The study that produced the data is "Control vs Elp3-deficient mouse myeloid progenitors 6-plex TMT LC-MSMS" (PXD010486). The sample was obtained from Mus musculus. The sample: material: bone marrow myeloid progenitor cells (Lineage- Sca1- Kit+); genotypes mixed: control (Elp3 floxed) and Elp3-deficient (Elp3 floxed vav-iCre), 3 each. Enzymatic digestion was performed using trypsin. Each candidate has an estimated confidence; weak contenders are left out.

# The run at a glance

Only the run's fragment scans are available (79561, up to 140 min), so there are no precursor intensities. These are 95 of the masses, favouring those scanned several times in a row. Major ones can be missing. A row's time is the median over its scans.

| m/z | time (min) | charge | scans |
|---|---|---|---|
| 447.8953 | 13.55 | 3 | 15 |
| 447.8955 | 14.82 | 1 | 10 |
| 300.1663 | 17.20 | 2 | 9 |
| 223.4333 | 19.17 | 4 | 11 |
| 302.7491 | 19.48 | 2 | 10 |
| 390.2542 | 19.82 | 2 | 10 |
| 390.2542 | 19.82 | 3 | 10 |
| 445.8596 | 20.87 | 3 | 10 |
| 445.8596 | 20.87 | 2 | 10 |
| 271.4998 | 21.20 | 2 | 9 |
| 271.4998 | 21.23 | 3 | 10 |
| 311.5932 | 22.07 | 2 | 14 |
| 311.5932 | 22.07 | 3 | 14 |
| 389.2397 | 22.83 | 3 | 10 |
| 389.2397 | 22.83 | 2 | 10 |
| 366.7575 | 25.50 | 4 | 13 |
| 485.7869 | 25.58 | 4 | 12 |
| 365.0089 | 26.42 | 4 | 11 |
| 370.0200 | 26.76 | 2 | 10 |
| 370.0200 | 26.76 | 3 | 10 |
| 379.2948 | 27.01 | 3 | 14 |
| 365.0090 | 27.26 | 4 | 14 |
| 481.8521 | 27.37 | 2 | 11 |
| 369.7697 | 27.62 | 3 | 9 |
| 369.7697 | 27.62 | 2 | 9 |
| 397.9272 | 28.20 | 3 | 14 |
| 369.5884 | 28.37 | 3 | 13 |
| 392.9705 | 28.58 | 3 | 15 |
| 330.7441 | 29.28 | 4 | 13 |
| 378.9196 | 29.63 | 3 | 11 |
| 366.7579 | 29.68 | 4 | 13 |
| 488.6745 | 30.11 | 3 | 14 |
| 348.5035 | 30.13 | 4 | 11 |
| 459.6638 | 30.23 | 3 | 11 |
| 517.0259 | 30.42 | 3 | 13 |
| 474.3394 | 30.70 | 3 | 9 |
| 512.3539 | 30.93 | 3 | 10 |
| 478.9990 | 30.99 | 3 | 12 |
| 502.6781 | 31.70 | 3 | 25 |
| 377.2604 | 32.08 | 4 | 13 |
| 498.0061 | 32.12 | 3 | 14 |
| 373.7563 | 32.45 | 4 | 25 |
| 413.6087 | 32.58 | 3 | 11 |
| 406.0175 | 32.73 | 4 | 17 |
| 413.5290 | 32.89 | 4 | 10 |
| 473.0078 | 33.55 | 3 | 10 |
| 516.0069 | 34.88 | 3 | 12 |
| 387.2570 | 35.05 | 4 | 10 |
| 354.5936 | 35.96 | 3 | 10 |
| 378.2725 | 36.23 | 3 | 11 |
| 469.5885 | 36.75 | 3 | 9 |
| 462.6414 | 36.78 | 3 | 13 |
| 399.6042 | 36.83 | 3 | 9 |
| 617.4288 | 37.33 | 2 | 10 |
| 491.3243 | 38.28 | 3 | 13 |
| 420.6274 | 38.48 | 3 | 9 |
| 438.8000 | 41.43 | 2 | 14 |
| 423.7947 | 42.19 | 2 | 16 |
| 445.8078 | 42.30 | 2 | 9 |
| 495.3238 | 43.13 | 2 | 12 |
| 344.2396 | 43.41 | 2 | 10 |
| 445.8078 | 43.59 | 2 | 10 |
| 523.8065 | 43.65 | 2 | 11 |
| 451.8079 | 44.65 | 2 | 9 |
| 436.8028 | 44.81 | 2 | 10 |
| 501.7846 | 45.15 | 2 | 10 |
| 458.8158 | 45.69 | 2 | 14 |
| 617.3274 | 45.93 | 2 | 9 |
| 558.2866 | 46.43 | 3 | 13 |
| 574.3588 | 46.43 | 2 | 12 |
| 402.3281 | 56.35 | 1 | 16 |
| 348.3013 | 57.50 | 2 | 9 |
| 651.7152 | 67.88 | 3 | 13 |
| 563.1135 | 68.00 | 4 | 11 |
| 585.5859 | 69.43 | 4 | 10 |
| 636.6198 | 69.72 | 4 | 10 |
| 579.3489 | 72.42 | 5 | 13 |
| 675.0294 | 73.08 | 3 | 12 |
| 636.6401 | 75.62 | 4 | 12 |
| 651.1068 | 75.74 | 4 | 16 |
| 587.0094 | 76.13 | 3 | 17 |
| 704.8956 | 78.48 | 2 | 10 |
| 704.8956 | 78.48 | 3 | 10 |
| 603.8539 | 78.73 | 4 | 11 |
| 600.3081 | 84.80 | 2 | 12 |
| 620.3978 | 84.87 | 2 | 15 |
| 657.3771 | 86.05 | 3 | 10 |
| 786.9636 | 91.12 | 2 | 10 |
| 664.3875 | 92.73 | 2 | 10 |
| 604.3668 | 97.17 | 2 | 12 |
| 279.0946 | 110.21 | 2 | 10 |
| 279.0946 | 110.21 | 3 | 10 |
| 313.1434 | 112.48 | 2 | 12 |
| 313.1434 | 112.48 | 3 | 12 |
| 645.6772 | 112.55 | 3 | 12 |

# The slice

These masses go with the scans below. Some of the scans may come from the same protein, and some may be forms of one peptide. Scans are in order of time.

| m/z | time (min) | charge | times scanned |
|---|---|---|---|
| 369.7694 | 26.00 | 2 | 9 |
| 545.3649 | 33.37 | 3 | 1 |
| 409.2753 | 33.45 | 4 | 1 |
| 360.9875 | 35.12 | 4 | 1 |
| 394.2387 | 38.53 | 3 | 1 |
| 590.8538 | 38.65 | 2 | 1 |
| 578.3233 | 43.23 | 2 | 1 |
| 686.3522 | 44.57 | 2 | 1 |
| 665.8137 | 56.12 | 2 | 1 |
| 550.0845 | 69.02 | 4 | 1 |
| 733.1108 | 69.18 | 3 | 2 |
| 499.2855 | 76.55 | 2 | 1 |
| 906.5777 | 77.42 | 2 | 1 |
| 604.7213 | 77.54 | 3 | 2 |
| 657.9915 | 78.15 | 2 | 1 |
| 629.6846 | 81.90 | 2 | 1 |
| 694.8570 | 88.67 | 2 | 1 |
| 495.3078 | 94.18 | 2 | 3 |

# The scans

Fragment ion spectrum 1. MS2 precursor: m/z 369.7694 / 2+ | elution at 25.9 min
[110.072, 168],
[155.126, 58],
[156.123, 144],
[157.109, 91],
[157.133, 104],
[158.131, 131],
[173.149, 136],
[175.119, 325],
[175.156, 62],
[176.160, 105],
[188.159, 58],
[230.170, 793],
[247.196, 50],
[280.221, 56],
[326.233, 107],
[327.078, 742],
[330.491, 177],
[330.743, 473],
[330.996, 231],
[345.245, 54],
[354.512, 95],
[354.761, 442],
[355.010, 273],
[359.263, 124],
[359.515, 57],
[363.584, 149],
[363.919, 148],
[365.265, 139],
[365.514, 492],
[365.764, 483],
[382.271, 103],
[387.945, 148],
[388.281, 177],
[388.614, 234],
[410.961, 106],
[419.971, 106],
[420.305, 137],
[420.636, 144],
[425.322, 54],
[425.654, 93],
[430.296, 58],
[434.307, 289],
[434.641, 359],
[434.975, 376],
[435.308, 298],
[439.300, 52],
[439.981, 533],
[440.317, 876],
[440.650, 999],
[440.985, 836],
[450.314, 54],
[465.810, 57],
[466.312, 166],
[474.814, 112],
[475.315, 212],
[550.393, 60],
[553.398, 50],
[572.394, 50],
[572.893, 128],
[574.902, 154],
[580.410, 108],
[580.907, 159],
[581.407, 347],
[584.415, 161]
Interpretation: no peptide assigned

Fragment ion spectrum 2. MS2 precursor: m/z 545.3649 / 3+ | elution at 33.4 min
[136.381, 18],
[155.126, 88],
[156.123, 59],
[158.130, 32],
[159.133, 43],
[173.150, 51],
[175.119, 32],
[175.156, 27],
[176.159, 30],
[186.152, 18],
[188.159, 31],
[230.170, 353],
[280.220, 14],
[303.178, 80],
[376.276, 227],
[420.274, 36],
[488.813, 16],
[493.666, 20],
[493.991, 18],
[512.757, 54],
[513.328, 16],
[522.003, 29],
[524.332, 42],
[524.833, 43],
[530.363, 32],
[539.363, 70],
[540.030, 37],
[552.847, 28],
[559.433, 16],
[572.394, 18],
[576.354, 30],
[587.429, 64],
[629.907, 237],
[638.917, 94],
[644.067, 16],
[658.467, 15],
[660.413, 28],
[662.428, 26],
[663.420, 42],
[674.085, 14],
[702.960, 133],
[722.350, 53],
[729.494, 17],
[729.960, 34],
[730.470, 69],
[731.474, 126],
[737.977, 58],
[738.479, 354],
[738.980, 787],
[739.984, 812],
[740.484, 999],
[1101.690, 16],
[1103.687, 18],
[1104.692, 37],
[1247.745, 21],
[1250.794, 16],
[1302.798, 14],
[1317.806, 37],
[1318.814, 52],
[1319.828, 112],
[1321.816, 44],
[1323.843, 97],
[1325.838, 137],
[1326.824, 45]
Interpretation: [TMT6plex]-K[TMT6plex]AAGK[TMT6plex]DK[TMT6plex]
Confidence: probable, 90%
From: Non-histone chromosomal protein HMG-14 (Hmgn1, P18608)
Peaks accounted for: 230.170 = tag ion, 376.276 = y1+, 488.813 = y5++, 524.332 = y6++, 524.833 = y6++ M+1, 539.363 = p-H2O+++, 559.433 = a1+, 572.394 = b5++, 587.429 = b1+, 629.907 = b6++, 658.467 = b2+

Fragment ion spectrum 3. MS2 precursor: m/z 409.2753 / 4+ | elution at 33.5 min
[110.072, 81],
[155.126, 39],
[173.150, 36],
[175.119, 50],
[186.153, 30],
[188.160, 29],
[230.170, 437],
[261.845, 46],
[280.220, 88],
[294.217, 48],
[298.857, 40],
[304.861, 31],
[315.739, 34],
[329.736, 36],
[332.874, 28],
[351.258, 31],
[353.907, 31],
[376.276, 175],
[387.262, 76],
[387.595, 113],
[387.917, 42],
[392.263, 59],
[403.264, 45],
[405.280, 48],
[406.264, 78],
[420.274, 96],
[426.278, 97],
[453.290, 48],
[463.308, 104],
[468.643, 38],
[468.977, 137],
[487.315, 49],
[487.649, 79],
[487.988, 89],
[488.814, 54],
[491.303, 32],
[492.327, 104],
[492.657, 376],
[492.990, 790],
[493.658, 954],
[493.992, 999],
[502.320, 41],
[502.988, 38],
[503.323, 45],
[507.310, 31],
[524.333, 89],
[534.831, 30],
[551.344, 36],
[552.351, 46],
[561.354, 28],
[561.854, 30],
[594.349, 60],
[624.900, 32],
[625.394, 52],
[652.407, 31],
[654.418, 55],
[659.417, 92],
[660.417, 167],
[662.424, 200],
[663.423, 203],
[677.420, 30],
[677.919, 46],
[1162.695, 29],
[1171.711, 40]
Same neutral mass as scan 2, at another charge and at about the same time. Recurring here: that scan's y1+, y5++ and y6++.
Interpretation: [TMT6plex]-K[TMT6plex]AAGK[TMT6plex]DK[TMT6plex]
Confidence: probable, 90%
From: Non-histone chromosomal protein HMG-14 (Hmgn1, P18608)
Peaks accounted for: 230.170 = tag ion, 294.217 = b1++, 329.736 = b2++, 376.276 = y1+, 420.274 = b6+++, 453.290 = y4++, 488.814 = y5++, 491.303 = y2+, 524.333 = y6++

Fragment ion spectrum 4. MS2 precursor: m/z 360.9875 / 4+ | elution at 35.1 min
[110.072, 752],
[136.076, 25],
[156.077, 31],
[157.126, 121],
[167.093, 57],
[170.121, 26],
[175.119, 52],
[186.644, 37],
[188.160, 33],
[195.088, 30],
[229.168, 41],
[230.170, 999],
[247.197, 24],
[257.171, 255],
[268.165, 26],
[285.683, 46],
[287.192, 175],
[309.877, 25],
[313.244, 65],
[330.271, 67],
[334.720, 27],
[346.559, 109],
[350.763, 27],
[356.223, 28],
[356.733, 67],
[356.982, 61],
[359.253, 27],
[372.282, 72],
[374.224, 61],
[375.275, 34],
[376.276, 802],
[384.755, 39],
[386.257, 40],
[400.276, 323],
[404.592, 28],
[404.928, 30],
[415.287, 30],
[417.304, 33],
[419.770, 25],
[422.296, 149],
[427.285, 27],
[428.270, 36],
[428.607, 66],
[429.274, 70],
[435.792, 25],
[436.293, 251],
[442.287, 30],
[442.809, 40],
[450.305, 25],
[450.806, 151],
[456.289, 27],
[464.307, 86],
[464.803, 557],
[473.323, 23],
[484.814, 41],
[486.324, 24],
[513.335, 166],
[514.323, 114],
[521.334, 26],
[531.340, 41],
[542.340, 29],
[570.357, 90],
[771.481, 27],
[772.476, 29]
Interpretation: [TMT6plex]-GLNK[TMT6plex]GHK[TMT6plex]
Confidence: confident, 99%
From: Large ribosomal subunit protein eL36 (Rpl36, P47964)
Peaks accounted for: 110.072 = immonium H, 167.093 = internal GH-CO, 195.088 = internal GH, 230.170 = tag ion, 257.171 = y2++, 285.683 = y3++, 287.192 = b1+, 309.877 = y4+++, 356.733 = p-NH3++++, 356.982 = p-NH3++++ M+1, 359.253 = y1-NH3+, 372.282 = a2+, 376.276 = y1+, 400.276 = b2+, 415.287 = internal K[TMT6plex]G, 427.285 = b4-H2O++, 436.293 = b4++, 456.289 = b5-NH3++, 464.307 = y4++, 464.803 = b5++, 486.324 = a3+, 513.335 = y2+, 514.323 = b3+, 521.334 = y5++, 570.357 = y3+

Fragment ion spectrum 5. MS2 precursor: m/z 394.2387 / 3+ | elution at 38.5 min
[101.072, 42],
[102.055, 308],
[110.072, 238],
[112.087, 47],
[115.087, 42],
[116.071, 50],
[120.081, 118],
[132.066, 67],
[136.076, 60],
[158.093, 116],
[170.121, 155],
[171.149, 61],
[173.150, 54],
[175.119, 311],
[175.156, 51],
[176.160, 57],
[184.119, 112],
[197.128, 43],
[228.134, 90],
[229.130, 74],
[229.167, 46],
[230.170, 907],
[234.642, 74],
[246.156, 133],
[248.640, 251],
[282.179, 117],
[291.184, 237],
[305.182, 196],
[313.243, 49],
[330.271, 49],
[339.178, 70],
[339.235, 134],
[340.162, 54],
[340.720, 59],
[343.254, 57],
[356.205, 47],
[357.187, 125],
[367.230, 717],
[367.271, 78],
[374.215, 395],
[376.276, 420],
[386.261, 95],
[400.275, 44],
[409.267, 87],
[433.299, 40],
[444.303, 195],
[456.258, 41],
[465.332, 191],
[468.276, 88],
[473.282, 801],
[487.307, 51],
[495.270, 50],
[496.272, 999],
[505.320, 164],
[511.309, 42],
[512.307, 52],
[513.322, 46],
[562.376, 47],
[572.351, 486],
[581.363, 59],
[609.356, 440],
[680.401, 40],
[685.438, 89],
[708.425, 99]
Interpretation: [TMT6plex]-HELVVQAR
Confidence: confident, 99%
From: MICOS complex subunit Mic60 (Immt, Q8CAQ8) (or a close relative)
Peaks accounted for: 101.072 = immonium Q, 102.055 = immonium E, 110.072 = immonium H, 112.087 = immonium R-NH3, 158.093 = y1-NH3+, 175.119 = y1+, 184.119 = b1++, 228.134 = internal VQ, 229.130 = y2-NH3+, 230.170 = tag ion, 246.156 = y2+, 248.640 = b2++, 305.182 = b3++, 339.235 = a1+, 356.205 = y3-H2O+, 357.187 = y3-NH3+, 367.230 = b1+, 374.215 = y3+, 456.258 = y4-NH3+, 468.276 = b6++, 473.282 = y4+, 496.272 = b2+, 572.351 = y5+, 581.363 = a3+, 609.356 = b3+, 685.438 = y6+, 708.425 = b4+

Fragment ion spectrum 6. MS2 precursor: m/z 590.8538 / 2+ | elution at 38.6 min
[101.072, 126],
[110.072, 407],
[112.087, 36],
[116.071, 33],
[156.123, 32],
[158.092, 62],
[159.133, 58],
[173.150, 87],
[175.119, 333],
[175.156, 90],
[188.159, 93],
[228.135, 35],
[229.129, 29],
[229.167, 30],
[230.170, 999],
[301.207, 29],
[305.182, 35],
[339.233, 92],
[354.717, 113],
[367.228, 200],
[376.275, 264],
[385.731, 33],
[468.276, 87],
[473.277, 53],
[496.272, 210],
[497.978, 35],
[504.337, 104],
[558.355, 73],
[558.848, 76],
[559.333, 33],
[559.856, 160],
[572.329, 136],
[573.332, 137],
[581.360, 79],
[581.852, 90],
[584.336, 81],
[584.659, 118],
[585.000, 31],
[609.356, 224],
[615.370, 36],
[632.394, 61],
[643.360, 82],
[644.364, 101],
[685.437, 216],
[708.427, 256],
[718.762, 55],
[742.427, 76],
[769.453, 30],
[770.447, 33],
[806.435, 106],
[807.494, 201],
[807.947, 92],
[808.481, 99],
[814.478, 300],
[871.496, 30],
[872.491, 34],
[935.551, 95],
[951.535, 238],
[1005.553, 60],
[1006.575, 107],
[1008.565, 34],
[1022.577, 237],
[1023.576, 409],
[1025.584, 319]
The same neutral mass as scan 5, at another charge and at about the same time. Recurring here: that scan's b1+, b2+, b3+, b4+, b6++, y1+, y4+ and y6+.
Interpretation: [TMT6plex]-HELVVQAR
Confidence: confident, 99%
From: MICOS complex subunit Mic60 (Immt, Q8CAQ8) (or a close relative)
Peaks accounted for: 101.072 = immonium Q, 110.072 = immonium H, 112.087 = immonium R-NH3, 158.092 = y1-NH3+, 175.119 = y1+, 229.129 = y2-NH3+, 230.170 = tag ion, 339.233 = a1+, 354.717 = b4++, 367.228 = b1+, 468.276 = b6++, 473.277 = y4+, 496.272 = b2+, 581.360 = a3+, 581.852 = p-H2O++, 609.356 = b3+, 685.437 = y6+, 708.427 = b4+, 807.494 = b5+, 814.478 = y7+, 935.551 = b6+

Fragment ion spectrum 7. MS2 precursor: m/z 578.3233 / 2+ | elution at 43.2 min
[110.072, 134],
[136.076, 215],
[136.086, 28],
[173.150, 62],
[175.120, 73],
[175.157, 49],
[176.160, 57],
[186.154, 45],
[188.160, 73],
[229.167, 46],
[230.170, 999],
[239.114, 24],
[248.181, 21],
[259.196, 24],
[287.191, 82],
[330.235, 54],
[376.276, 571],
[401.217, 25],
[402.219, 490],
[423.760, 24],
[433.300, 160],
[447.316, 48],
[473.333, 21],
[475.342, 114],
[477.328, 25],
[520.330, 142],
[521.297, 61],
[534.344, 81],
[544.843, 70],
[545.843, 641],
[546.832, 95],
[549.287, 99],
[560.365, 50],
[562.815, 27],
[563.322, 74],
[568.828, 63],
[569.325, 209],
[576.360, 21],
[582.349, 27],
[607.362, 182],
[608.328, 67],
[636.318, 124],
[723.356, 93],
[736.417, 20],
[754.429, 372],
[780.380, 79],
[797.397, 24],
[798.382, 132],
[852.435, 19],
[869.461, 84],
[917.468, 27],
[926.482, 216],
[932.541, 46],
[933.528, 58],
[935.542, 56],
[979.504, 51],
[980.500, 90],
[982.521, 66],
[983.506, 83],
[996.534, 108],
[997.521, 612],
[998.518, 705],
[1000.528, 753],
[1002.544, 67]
Interpretation: [TMT6plex]-GDFSSGK[TMT6plex]
Confidence: confident, 99%
From: Thyroid hormone receptor-associated protein 3 (Thrap3, Q569Z6)
Peaks accounted for: 230.170 = tag ion, 259.196 = a1+, 287.191 = b1+, 376.276 = y1+, 402.219 = b2+, 433.300 = y2+, 520.330 = y3+, 521.297 = a3+, 549.287 = b3+, 569.325 = p-H2O++, 607.362 = y4+, 608.328 = a4+, 636.318 = b4+, 723.356 = b5+, 736.417 = y5-H2O+, 754.429 = y5+, 780.380 = b6+, 852.435 = y6-NH3+, 869.461 = y6+

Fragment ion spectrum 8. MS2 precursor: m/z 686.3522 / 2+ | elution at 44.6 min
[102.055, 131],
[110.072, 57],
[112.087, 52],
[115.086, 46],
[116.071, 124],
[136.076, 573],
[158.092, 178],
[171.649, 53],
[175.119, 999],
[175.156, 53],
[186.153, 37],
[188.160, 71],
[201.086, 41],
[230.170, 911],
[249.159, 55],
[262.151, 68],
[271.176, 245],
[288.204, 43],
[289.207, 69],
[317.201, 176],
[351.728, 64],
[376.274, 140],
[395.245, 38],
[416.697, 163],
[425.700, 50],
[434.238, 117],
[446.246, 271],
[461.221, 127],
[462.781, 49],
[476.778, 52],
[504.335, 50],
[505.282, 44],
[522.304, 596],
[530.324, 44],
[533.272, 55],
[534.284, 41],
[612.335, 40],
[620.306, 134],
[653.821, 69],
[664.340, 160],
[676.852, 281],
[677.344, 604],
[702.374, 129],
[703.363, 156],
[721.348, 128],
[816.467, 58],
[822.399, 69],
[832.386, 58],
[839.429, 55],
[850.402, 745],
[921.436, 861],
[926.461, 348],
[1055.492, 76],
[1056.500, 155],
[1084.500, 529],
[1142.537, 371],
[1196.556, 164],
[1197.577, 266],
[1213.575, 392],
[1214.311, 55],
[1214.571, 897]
Interpretation: [TMT6plex]-SESSTEAYIR
Confidence: confident, 99%
From: 1-phosphatidylinositol 4,5-bisphosphate phosphodiesterase gamma-2 (Plcg2, Q8CIH5)
Peaks accounted for: 102.055 = immonium E, 112.087 = immonium R-NH3, 136.076 = immonium Y, 158.092 = y1-NH3+, 175.119 = y1+, 201.086 = internal EA, 230.170 = tag ion, 271.176 = y2-NH3+, 288.204 = y2+, 289.207 = a1+, 317.201 = b1+, 434.238 = y3-NH3+, 446.246 = b2+, 505.282 = a3+, 522.304 = y4+, 533.272 = b3+, 620.306 = b4+, 677.344 = p-H2O++, 721.348 = b5+, 822.399 = y7-NH3+, 832.386 = b6-H2O+, 839.429 = y7+, 850.402 = b6+, 921.436 = b7+, 926.461 = y8+, 1055.492 = y9+, 1056.500 = a8+, 1084.500 = b8+, 1197.577 = b9+

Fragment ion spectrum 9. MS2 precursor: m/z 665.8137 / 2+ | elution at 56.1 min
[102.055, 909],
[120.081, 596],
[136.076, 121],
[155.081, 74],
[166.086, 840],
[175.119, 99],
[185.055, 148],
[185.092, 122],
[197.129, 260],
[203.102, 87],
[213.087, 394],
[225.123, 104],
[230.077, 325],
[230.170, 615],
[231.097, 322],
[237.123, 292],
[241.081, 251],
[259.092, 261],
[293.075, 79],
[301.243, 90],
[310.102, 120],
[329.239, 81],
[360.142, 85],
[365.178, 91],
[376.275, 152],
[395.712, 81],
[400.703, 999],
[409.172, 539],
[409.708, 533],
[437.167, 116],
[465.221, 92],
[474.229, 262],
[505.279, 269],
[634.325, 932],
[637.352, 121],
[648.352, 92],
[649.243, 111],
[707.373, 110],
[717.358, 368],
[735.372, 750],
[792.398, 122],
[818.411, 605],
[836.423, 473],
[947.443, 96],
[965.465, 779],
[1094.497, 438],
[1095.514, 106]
Interpretation: [TMT6plex]-STSETTEEAF
Confidence: confident, 99%
From: MICOS complex subunit Mic60 (Immt, Q8CAQ8)
Peaks accounted for: 102.055 = immonium E, 120.081 = immonium F, 166.086 = y1+, 185.092 = internal TT-H2O, 203.102 = internal TT, 213.087 = internal ET-H2O, 230.170 = tag ion, 231.097 = internal ET, 237.123 = y2+, 241.081 = internal EE-H2O, 259.092 = internal EE, 360.142 = internal TEE, 505.279 = b3+, 634.325 = b4+, 707.373 = a5+, 717.358 = b5-H2O+, 735.372 = b5+, 818.411 = b6-H2O+, 836.423 = b6+, 947.443 = b7-H2O+, 965.465 = b7+, 1094.497 = b8+

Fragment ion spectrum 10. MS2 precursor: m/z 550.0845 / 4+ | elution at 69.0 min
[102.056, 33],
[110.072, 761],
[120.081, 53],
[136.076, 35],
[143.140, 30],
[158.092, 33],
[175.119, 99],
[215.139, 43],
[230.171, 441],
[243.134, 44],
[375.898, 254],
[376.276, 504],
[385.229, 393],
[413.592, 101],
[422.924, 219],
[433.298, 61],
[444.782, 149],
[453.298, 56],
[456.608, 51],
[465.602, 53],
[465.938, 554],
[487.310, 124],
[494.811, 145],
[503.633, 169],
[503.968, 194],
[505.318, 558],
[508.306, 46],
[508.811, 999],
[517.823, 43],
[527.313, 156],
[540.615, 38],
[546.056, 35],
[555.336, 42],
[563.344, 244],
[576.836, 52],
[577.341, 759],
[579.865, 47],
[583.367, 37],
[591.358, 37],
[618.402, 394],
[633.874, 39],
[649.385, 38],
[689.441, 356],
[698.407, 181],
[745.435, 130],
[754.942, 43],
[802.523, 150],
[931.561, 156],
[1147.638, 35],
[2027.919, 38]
Interpretation: [TMT6plex]-ATEK[TMT6plex]QHIELALEK[TMT6plex]
Confidence: confident, 99%
From: MICOS complex subunit Mic60 (Immt, Q8CAQ8)
Peaks accounted for: 102.056 = immonium E, 110.072 = immonium H, 215.139 = internal IE-CO, 230.171 = tag ion, 243.134 = internal IE, 376.276 = y1+, 385.229 = b6+++, 422.924 = b7+++, 444.782 = b4++, 465.938 = b8+++, 487.310 = y2-H2O+, 503.633 = b9+++, 503.968 = b9+++ M+1, 505.318 = y2+, 508.811 = b5++, 527.313 = b10+++, 577.341 = b6++, 591.358 = y8++, 618.402 = y3+, 689.441 = y4+, 698.407 = b8++, 754.942 = b9++, 802.523 = y5+, 931.561 = y6+

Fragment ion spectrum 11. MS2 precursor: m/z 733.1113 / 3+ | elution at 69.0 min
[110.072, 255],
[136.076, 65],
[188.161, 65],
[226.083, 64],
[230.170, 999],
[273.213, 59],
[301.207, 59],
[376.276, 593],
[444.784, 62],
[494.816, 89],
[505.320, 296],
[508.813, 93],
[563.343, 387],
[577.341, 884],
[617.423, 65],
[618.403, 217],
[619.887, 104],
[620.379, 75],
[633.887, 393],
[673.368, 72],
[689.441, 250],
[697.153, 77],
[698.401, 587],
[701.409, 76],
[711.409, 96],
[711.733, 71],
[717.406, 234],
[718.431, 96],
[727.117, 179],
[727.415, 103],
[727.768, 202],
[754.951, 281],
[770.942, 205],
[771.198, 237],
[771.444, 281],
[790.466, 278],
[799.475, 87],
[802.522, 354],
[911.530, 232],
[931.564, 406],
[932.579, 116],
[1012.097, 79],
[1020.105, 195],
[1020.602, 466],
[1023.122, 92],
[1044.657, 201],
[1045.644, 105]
Same neutral mass as scan 10, in a different charge state and at about the same time. Shared peaks include scan 10's b8++, b9++, y1+, y2+, y3+, y4+, y5+ and y6+.
Interpretation: [TMT6plex]-ATEK[TMT6plex]QHIELALEK[TMT6plex]
Confidence: confident, 99%
From: MICOS complex subunit Mic60 (Immt, Q8CAQ8)
Peaks accounted for: 110.072 = immonium H, 230.170 = tag ion, 273.213 = a1+, 301.207 = b1+, 376.276 = y1+, 444.784 = b4++, 505.320 = y2+, 508.813 = b5++, 577.341 = b6++, 618.403 = y3+, 633.887 = b7++, 689.441 = y4+, 698.401 = b8++, 727.117 = p-H2O+++, 754.951 = b9++, 790.466 = b10++, 802.522 = y5+, 911.530 = b12++, 931.564 = y6+, 1044.657 = y7+

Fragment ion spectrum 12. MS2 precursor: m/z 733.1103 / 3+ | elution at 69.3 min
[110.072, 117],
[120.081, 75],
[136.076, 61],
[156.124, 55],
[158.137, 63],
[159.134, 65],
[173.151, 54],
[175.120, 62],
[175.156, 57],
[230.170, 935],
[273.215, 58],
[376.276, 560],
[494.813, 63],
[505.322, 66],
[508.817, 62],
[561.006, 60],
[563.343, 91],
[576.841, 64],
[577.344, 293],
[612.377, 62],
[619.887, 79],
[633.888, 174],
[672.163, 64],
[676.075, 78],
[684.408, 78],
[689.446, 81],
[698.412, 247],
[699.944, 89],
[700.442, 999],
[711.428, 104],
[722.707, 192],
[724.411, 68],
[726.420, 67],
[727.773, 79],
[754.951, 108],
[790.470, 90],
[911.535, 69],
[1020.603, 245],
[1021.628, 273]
The same neutral mass as scan 10, at another charge and at about the same time. Shared peaks include scan 10's b5++, b6++, b8++, b9++, y1+, y2+ and y4+.
Interpretation: [TMT6plex]-ATEK[TMT6plex]QHIELALEK[TMT6plex]
Confidence: confident, 99%
From: MICOS complex subunit Mic60 (Immt, Q8CAQ8)
Peaks accounted for: 110.072 = immonium H, 230.170 = tag ion, 273.215 = a1+, 376.276 = y1+, 505.322 = y2+, 508.817 = b5++, 577.344 = b6++, 633.888 = b7++, 689.446 = y4+, 698.412 = b8++, 754.951 = b9++, 790.470 = b10++, 911.535 = b12++

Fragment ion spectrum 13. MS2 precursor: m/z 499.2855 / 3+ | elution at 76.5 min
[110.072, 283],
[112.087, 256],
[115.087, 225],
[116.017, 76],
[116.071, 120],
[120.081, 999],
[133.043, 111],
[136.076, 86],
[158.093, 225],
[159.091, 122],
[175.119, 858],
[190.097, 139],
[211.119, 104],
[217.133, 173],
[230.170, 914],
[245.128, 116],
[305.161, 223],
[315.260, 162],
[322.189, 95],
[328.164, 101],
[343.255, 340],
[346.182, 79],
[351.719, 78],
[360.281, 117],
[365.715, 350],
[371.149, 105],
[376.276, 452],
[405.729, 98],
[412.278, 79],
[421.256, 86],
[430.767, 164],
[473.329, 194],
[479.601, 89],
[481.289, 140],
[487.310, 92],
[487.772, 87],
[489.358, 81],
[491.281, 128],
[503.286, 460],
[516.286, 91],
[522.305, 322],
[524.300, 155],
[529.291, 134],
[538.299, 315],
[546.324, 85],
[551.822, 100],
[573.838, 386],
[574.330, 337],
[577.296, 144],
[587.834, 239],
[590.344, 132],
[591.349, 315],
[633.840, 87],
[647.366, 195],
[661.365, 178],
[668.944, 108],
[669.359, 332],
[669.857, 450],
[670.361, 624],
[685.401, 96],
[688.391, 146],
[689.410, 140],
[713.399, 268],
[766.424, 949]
Interpretation: [TMT6plex]-IC[Carbamidomethyl]ARPFTVFR
Confidence: confident, 99%
From: Pre-mRNA-splicing factor RBM22 (Rbm22, Q8BHS3)
Peaks accounted for: 112.087 = immonium R-NH3, 120.081 = immonium F, 133.043 = immonium C(cam), 158.093 = y1-NH3+, 175.119 = y1+, 217.133 = internal PF-CO, 230.170 = tag ion, 245.128 = internal PF, 305.161 = y2-NH3+, 315.260 = a1+, 322.189 = y2+, 343.255 = b1+, 365.715 = b4++, 405.729 = b5-NH3++, 421.256 = y3+, 487.772 = b6++, 503.286 = b2+, 522.305 = y4+, 529.291 = b7-H2O++, 538.299 = b7++, 546.324 = a3+, 577.296 = y9++, 587.834 = b8++, 661.365 = b9++, 713.399 = b4-NH3+, 766.424 = y6+

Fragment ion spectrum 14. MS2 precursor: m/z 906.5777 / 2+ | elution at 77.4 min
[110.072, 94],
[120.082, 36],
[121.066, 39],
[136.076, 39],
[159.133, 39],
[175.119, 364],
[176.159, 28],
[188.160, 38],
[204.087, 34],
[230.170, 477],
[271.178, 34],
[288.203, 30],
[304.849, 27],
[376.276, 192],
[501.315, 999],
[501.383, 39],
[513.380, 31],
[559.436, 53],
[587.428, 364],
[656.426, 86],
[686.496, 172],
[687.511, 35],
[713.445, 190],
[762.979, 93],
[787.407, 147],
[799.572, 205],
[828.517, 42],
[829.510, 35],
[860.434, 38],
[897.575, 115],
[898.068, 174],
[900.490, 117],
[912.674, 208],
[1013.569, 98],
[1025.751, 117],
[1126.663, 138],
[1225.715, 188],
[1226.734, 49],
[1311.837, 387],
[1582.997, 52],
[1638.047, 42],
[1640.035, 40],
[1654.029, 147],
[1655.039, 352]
Interpretation: [TMT6plex]-K[TMT6plex]VLIIGGGDGGVLR
Confidence: confident, 99%
From: Spermidine synthase (Srm, Q64674)
Peaks accounted for: 175.119 = y1+, 230.170 = tag ion, 271.178 = y2-NH3+, 288.203 = y2+, 501.315 = y5+, 559.436 = a1+, 587.428 = b1+, 656.426 = b9++, 686.496 = b2+, 713.445 = b11++, 762.979 = b12++, 787.407 = y9+, 799.572 = b3+, 897.575 = p-H2O++, 898.068 = p-NH3++, 900.490 = y10+, 912.674 = b4+, 1013.569 = y11+, 1025.751 = b5+, 1126.663 = y12+, 1225.715 = y13+, 1311.837 = b9+, 1638.047 = b13+

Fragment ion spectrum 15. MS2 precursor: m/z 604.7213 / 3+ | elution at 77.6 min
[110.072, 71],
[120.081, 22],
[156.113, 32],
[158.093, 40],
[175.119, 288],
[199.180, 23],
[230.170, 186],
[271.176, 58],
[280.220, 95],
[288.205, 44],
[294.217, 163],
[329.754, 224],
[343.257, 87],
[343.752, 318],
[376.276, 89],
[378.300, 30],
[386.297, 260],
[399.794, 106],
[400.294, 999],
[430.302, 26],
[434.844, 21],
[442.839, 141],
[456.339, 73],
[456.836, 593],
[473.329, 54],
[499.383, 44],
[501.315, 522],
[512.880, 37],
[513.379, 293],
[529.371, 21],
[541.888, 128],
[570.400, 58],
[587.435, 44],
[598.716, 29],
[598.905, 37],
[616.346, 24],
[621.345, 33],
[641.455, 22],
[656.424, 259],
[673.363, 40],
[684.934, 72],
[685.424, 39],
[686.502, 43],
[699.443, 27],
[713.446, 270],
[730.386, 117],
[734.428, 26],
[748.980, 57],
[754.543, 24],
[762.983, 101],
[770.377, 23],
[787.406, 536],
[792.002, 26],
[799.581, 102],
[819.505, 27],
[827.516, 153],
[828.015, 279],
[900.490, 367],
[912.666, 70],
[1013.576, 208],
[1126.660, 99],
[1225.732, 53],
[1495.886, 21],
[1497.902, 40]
Same neutral mass as scan 14, in a different charge state and at about the same time. Shared peaks include scan 14's y1+, y2+, y5+, y9+, y10+, y11+, y12+ and y13+.
Interpretation: [TMT6plex]-K[TMT6plex]VLIIGGGDGGVLR
Confidence: confident, 99%
From: Spermidine synthase (Srm, Q64674)
Peaks accounted for: 158.093 = y1-NH3+, 175.119 = y1+, 230.170 = tag ion, 271.176 = y2-NH3+, 288.205 = y2+, 294.217 = b1++, 343.752 = b2++, 400.294 = b3++, 456.836 = b4++, 501.315 = y5+, 513.379 = b5++, 541.888 = b6++, 570.400 = b7++, 587.435 = b1+, 598.716 = p-H2O+++, 598.905 = b8++, 616.346 = y6+, 656.424 = b9++, 673.363 = y7+, 684.934 = b10++, 686.502 = b2+, 713.446 = b11++, 730.386 = y8+, 762.983 = b12++, 770.377 = y9-NH3+, 787.406 = y9+, 799.581 = b3+, 900.490 = y10+, 912.666 = b4+, 1013.576 = y11+, 1126.660 = y12+, 1225.732 = y13+

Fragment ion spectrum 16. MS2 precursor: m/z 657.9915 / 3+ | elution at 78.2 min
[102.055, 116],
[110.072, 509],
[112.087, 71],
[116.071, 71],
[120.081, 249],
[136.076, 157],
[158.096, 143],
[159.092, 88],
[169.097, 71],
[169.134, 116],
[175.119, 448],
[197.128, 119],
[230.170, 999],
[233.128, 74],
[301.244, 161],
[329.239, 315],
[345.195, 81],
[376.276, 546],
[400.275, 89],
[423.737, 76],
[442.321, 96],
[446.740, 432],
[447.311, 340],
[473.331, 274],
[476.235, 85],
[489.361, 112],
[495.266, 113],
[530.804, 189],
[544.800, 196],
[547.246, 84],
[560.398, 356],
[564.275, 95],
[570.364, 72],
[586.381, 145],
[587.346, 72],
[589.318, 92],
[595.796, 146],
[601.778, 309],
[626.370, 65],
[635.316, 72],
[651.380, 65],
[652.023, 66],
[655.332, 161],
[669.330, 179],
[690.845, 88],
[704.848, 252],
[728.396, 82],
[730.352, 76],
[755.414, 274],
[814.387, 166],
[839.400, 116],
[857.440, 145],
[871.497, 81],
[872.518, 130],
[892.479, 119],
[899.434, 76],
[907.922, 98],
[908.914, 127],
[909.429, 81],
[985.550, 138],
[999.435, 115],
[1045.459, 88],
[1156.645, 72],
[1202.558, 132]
Interpretation: [TMT6plex]-DMIREVC[Carbamidomethyl]GFAPYER
Confidence: confident, 99%
From: Large ribosomal subunit protein eL36 (Rpl36, P47964)
Peaks accounted for: 102.055 = immonium E, 112.087 = immonium R-NH3, 120.081 = immonium F, 136.076 = immonium Y, 175.119 = y1+, 230.170 = tag ion, 345.195 = b1+, 476.235 = b2+, 547.246 = y4-NH3+, 564.275 = y4+, 589.318 = b3+, 595.796 = b8++, 635.316 = y5+, 669.330 = b9++, 704.848 = b10++, 728.396 = b4-NH3+, 814.387 = y13++, 839.400 = y7+, 857.440 = b5-NH3+, 899.434 = b13++, 999.435 = y8+

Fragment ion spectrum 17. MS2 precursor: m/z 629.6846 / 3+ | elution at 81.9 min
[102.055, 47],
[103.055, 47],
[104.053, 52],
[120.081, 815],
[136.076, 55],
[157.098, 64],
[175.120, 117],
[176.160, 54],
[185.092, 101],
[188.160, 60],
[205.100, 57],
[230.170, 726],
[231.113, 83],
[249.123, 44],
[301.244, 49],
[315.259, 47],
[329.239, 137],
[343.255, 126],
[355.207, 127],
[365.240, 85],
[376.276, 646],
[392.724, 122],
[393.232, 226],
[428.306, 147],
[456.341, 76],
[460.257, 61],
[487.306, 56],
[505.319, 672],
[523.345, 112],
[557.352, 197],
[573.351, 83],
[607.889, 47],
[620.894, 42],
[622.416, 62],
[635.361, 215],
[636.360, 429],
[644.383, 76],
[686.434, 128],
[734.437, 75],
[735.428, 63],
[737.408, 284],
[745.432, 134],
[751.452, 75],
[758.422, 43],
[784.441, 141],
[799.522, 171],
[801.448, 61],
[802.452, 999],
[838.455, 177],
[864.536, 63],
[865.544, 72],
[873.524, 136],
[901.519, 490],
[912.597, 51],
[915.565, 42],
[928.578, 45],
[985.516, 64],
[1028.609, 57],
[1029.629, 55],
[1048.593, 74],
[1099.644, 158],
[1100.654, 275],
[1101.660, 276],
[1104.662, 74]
Interpretation: unknown

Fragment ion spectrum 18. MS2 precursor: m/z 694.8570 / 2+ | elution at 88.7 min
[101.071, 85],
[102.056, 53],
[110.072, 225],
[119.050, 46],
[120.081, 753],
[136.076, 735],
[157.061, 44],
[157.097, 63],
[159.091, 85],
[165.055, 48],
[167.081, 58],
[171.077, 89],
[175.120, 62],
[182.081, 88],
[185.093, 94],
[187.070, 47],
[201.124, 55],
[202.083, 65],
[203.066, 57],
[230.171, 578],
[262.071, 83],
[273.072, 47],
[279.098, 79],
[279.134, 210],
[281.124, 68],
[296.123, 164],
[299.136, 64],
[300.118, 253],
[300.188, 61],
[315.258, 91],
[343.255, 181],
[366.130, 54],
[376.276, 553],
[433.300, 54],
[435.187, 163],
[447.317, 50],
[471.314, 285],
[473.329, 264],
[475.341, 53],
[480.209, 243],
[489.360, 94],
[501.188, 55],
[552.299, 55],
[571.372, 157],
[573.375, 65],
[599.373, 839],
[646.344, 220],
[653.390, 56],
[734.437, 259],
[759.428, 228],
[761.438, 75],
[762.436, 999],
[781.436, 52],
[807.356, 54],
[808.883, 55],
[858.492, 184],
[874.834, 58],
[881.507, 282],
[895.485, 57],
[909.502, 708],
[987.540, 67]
Interpretation: [TMT6plex]-IQQYFPSNY
Confidence: confident, 99%
From: 1-phosphatidylinositol 4,5-bisphosphate phosphodiesterase gamma-2 (Plcg2, Q8CIH5)
Peaks accounted for: 101.071 = immonium Q, 120.081 = immonium F, 136.076 = immonium Y, 157.097 = internal PS-CO, 167.081 = internal PS-H2O, 182.081 = y1+, 185.093 = internal PS, 202.083 = internal SN, 230.171 = tag ion, 279.098 = y2-NH3+, 281.124 = internal PSN-H2O, 296.123 = y2+, 299.136 = internal PSN, 315.258 = a1+, 343.255 = b1+, 366.130 = y3-NH3+, 471.314 = b2+, 480.209 = y4+, 571.372 = a3+, 599.373 = b3+, 734.437 = a4+, 762.436 = b4+, 881.507 = a5+, 909.502 = b5+

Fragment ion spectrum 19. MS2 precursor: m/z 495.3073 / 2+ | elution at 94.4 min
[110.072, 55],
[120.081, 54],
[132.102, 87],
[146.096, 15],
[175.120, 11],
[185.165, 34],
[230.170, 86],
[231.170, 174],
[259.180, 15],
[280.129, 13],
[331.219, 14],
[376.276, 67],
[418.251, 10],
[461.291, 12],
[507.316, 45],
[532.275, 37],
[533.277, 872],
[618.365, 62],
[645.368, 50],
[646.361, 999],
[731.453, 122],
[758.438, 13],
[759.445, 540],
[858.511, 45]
Interpretation: [TMT6plex]-TSDLIVL
Confidence: possible, 50%
Competing matches: [TMT6plex]-TSDLLVL (possible, 50%)
These differ only by I and L, which have the same mass.
From: TAR DNA-binding protein 43 (Tardbp, Q921F2) (or a close relative)
Peaks accounted for, assuming the first: 132.102 = y1+, 230.170 = tag ion, 231.170 = y2+, 331.219 = b1+, 418.251 = b2+, 533.277 = b3+, 618.365 = a4+, 646.361 = b4+, 731.453 = a5+, 759.445 = b5+, 858.511 = b6+

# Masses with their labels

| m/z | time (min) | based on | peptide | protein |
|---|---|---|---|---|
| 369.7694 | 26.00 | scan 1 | unknown | - |
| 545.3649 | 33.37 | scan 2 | [TMT6plex]-K[TMT6plex]AAGK[TMT6plex]DK[TMT6plex] | Hmgn1 |
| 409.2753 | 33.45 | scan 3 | [TMT6plex]-K[TMT6plex]AAGK[TMT6plex]DK[TMT6plex] | Hmgn1 |
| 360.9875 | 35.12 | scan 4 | [TMT6plex]-GLNK[TMT6plex]GHK[TMT6plex] | Rpl36 |
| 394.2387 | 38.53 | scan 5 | [TMT6plex]-HELVVQAR | Immt (or a close relative) |
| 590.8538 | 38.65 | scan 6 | [TMT6plex]-HELVVQAR | Immt (or a close relative) |
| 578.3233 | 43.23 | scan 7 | [TMT6plex]-GDFSSGK[TMT6plex] | Thrap3 |
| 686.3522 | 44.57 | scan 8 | [TMT6plex]-SESSTEAYIR | Plcg2 |
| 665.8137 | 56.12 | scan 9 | [TMT6plex]-STSETTEEAF | Immt |
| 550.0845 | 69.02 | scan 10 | [TMT6plex]-ATEK[TMT6plex]QHIELALEK[TMT6plex] | Immt |
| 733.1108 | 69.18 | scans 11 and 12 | [TMT6plex]-ATEK[TMT6plex]QHIELALEK[TMT6plex] | Immt |
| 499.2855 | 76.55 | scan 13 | [TMT6plex]-IC[Carbamidomethyl]ARPFTVFR | Rbm22 |
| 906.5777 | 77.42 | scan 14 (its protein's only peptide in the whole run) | [TMT6plex]-K[TMT6plex]VLIIGGGDGGVLR | Srm (rests on one peptide) |
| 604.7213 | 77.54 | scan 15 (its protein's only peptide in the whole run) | [TMT6plex]-K[TMT6plex]VLIIGGGDGGVLR | Srm (rests on one peptide) |
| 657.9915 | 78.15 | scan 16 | [TMT6plex]-DMIREVC[Carbamidomethyl]GFAPYER | Rpl36 |
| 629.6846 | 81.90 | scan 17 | unknown | - |
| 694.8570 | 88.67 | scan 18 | [TMT6plex]-IQQYFPSNY | Plcg2 |
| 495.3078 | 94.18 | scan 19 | [TMT6plex]-TSDLIVL (I or L uncertain) | Tardbp (or a close relative) |

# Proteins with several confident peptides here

- Scans 4 and 16: 2 peptides of Large ribosomal subunit protein eL36 (Rpl36, P47964). These scans cover residues 10-16 and 42-55 of its 105 residues.
- Scans 5, 6, 9, 10, 11 and 12: 3 peptides of MICOS complex subunit Mic60 (Immt, Q8CAQ8). These scans cover residues 180-189, 358-365 and 423-435 of its 757 residues. 1 of the peptides could also come from a close relative.
- Scans 8 and 18: 2 peptides of 1-phosphatidylinositol 4,5-bisphosphate phosphodiesterase gamma-2 (Plcg2, Q8CIH5). These scans cover residues 338-347 and 815-823 of its 1265 residues.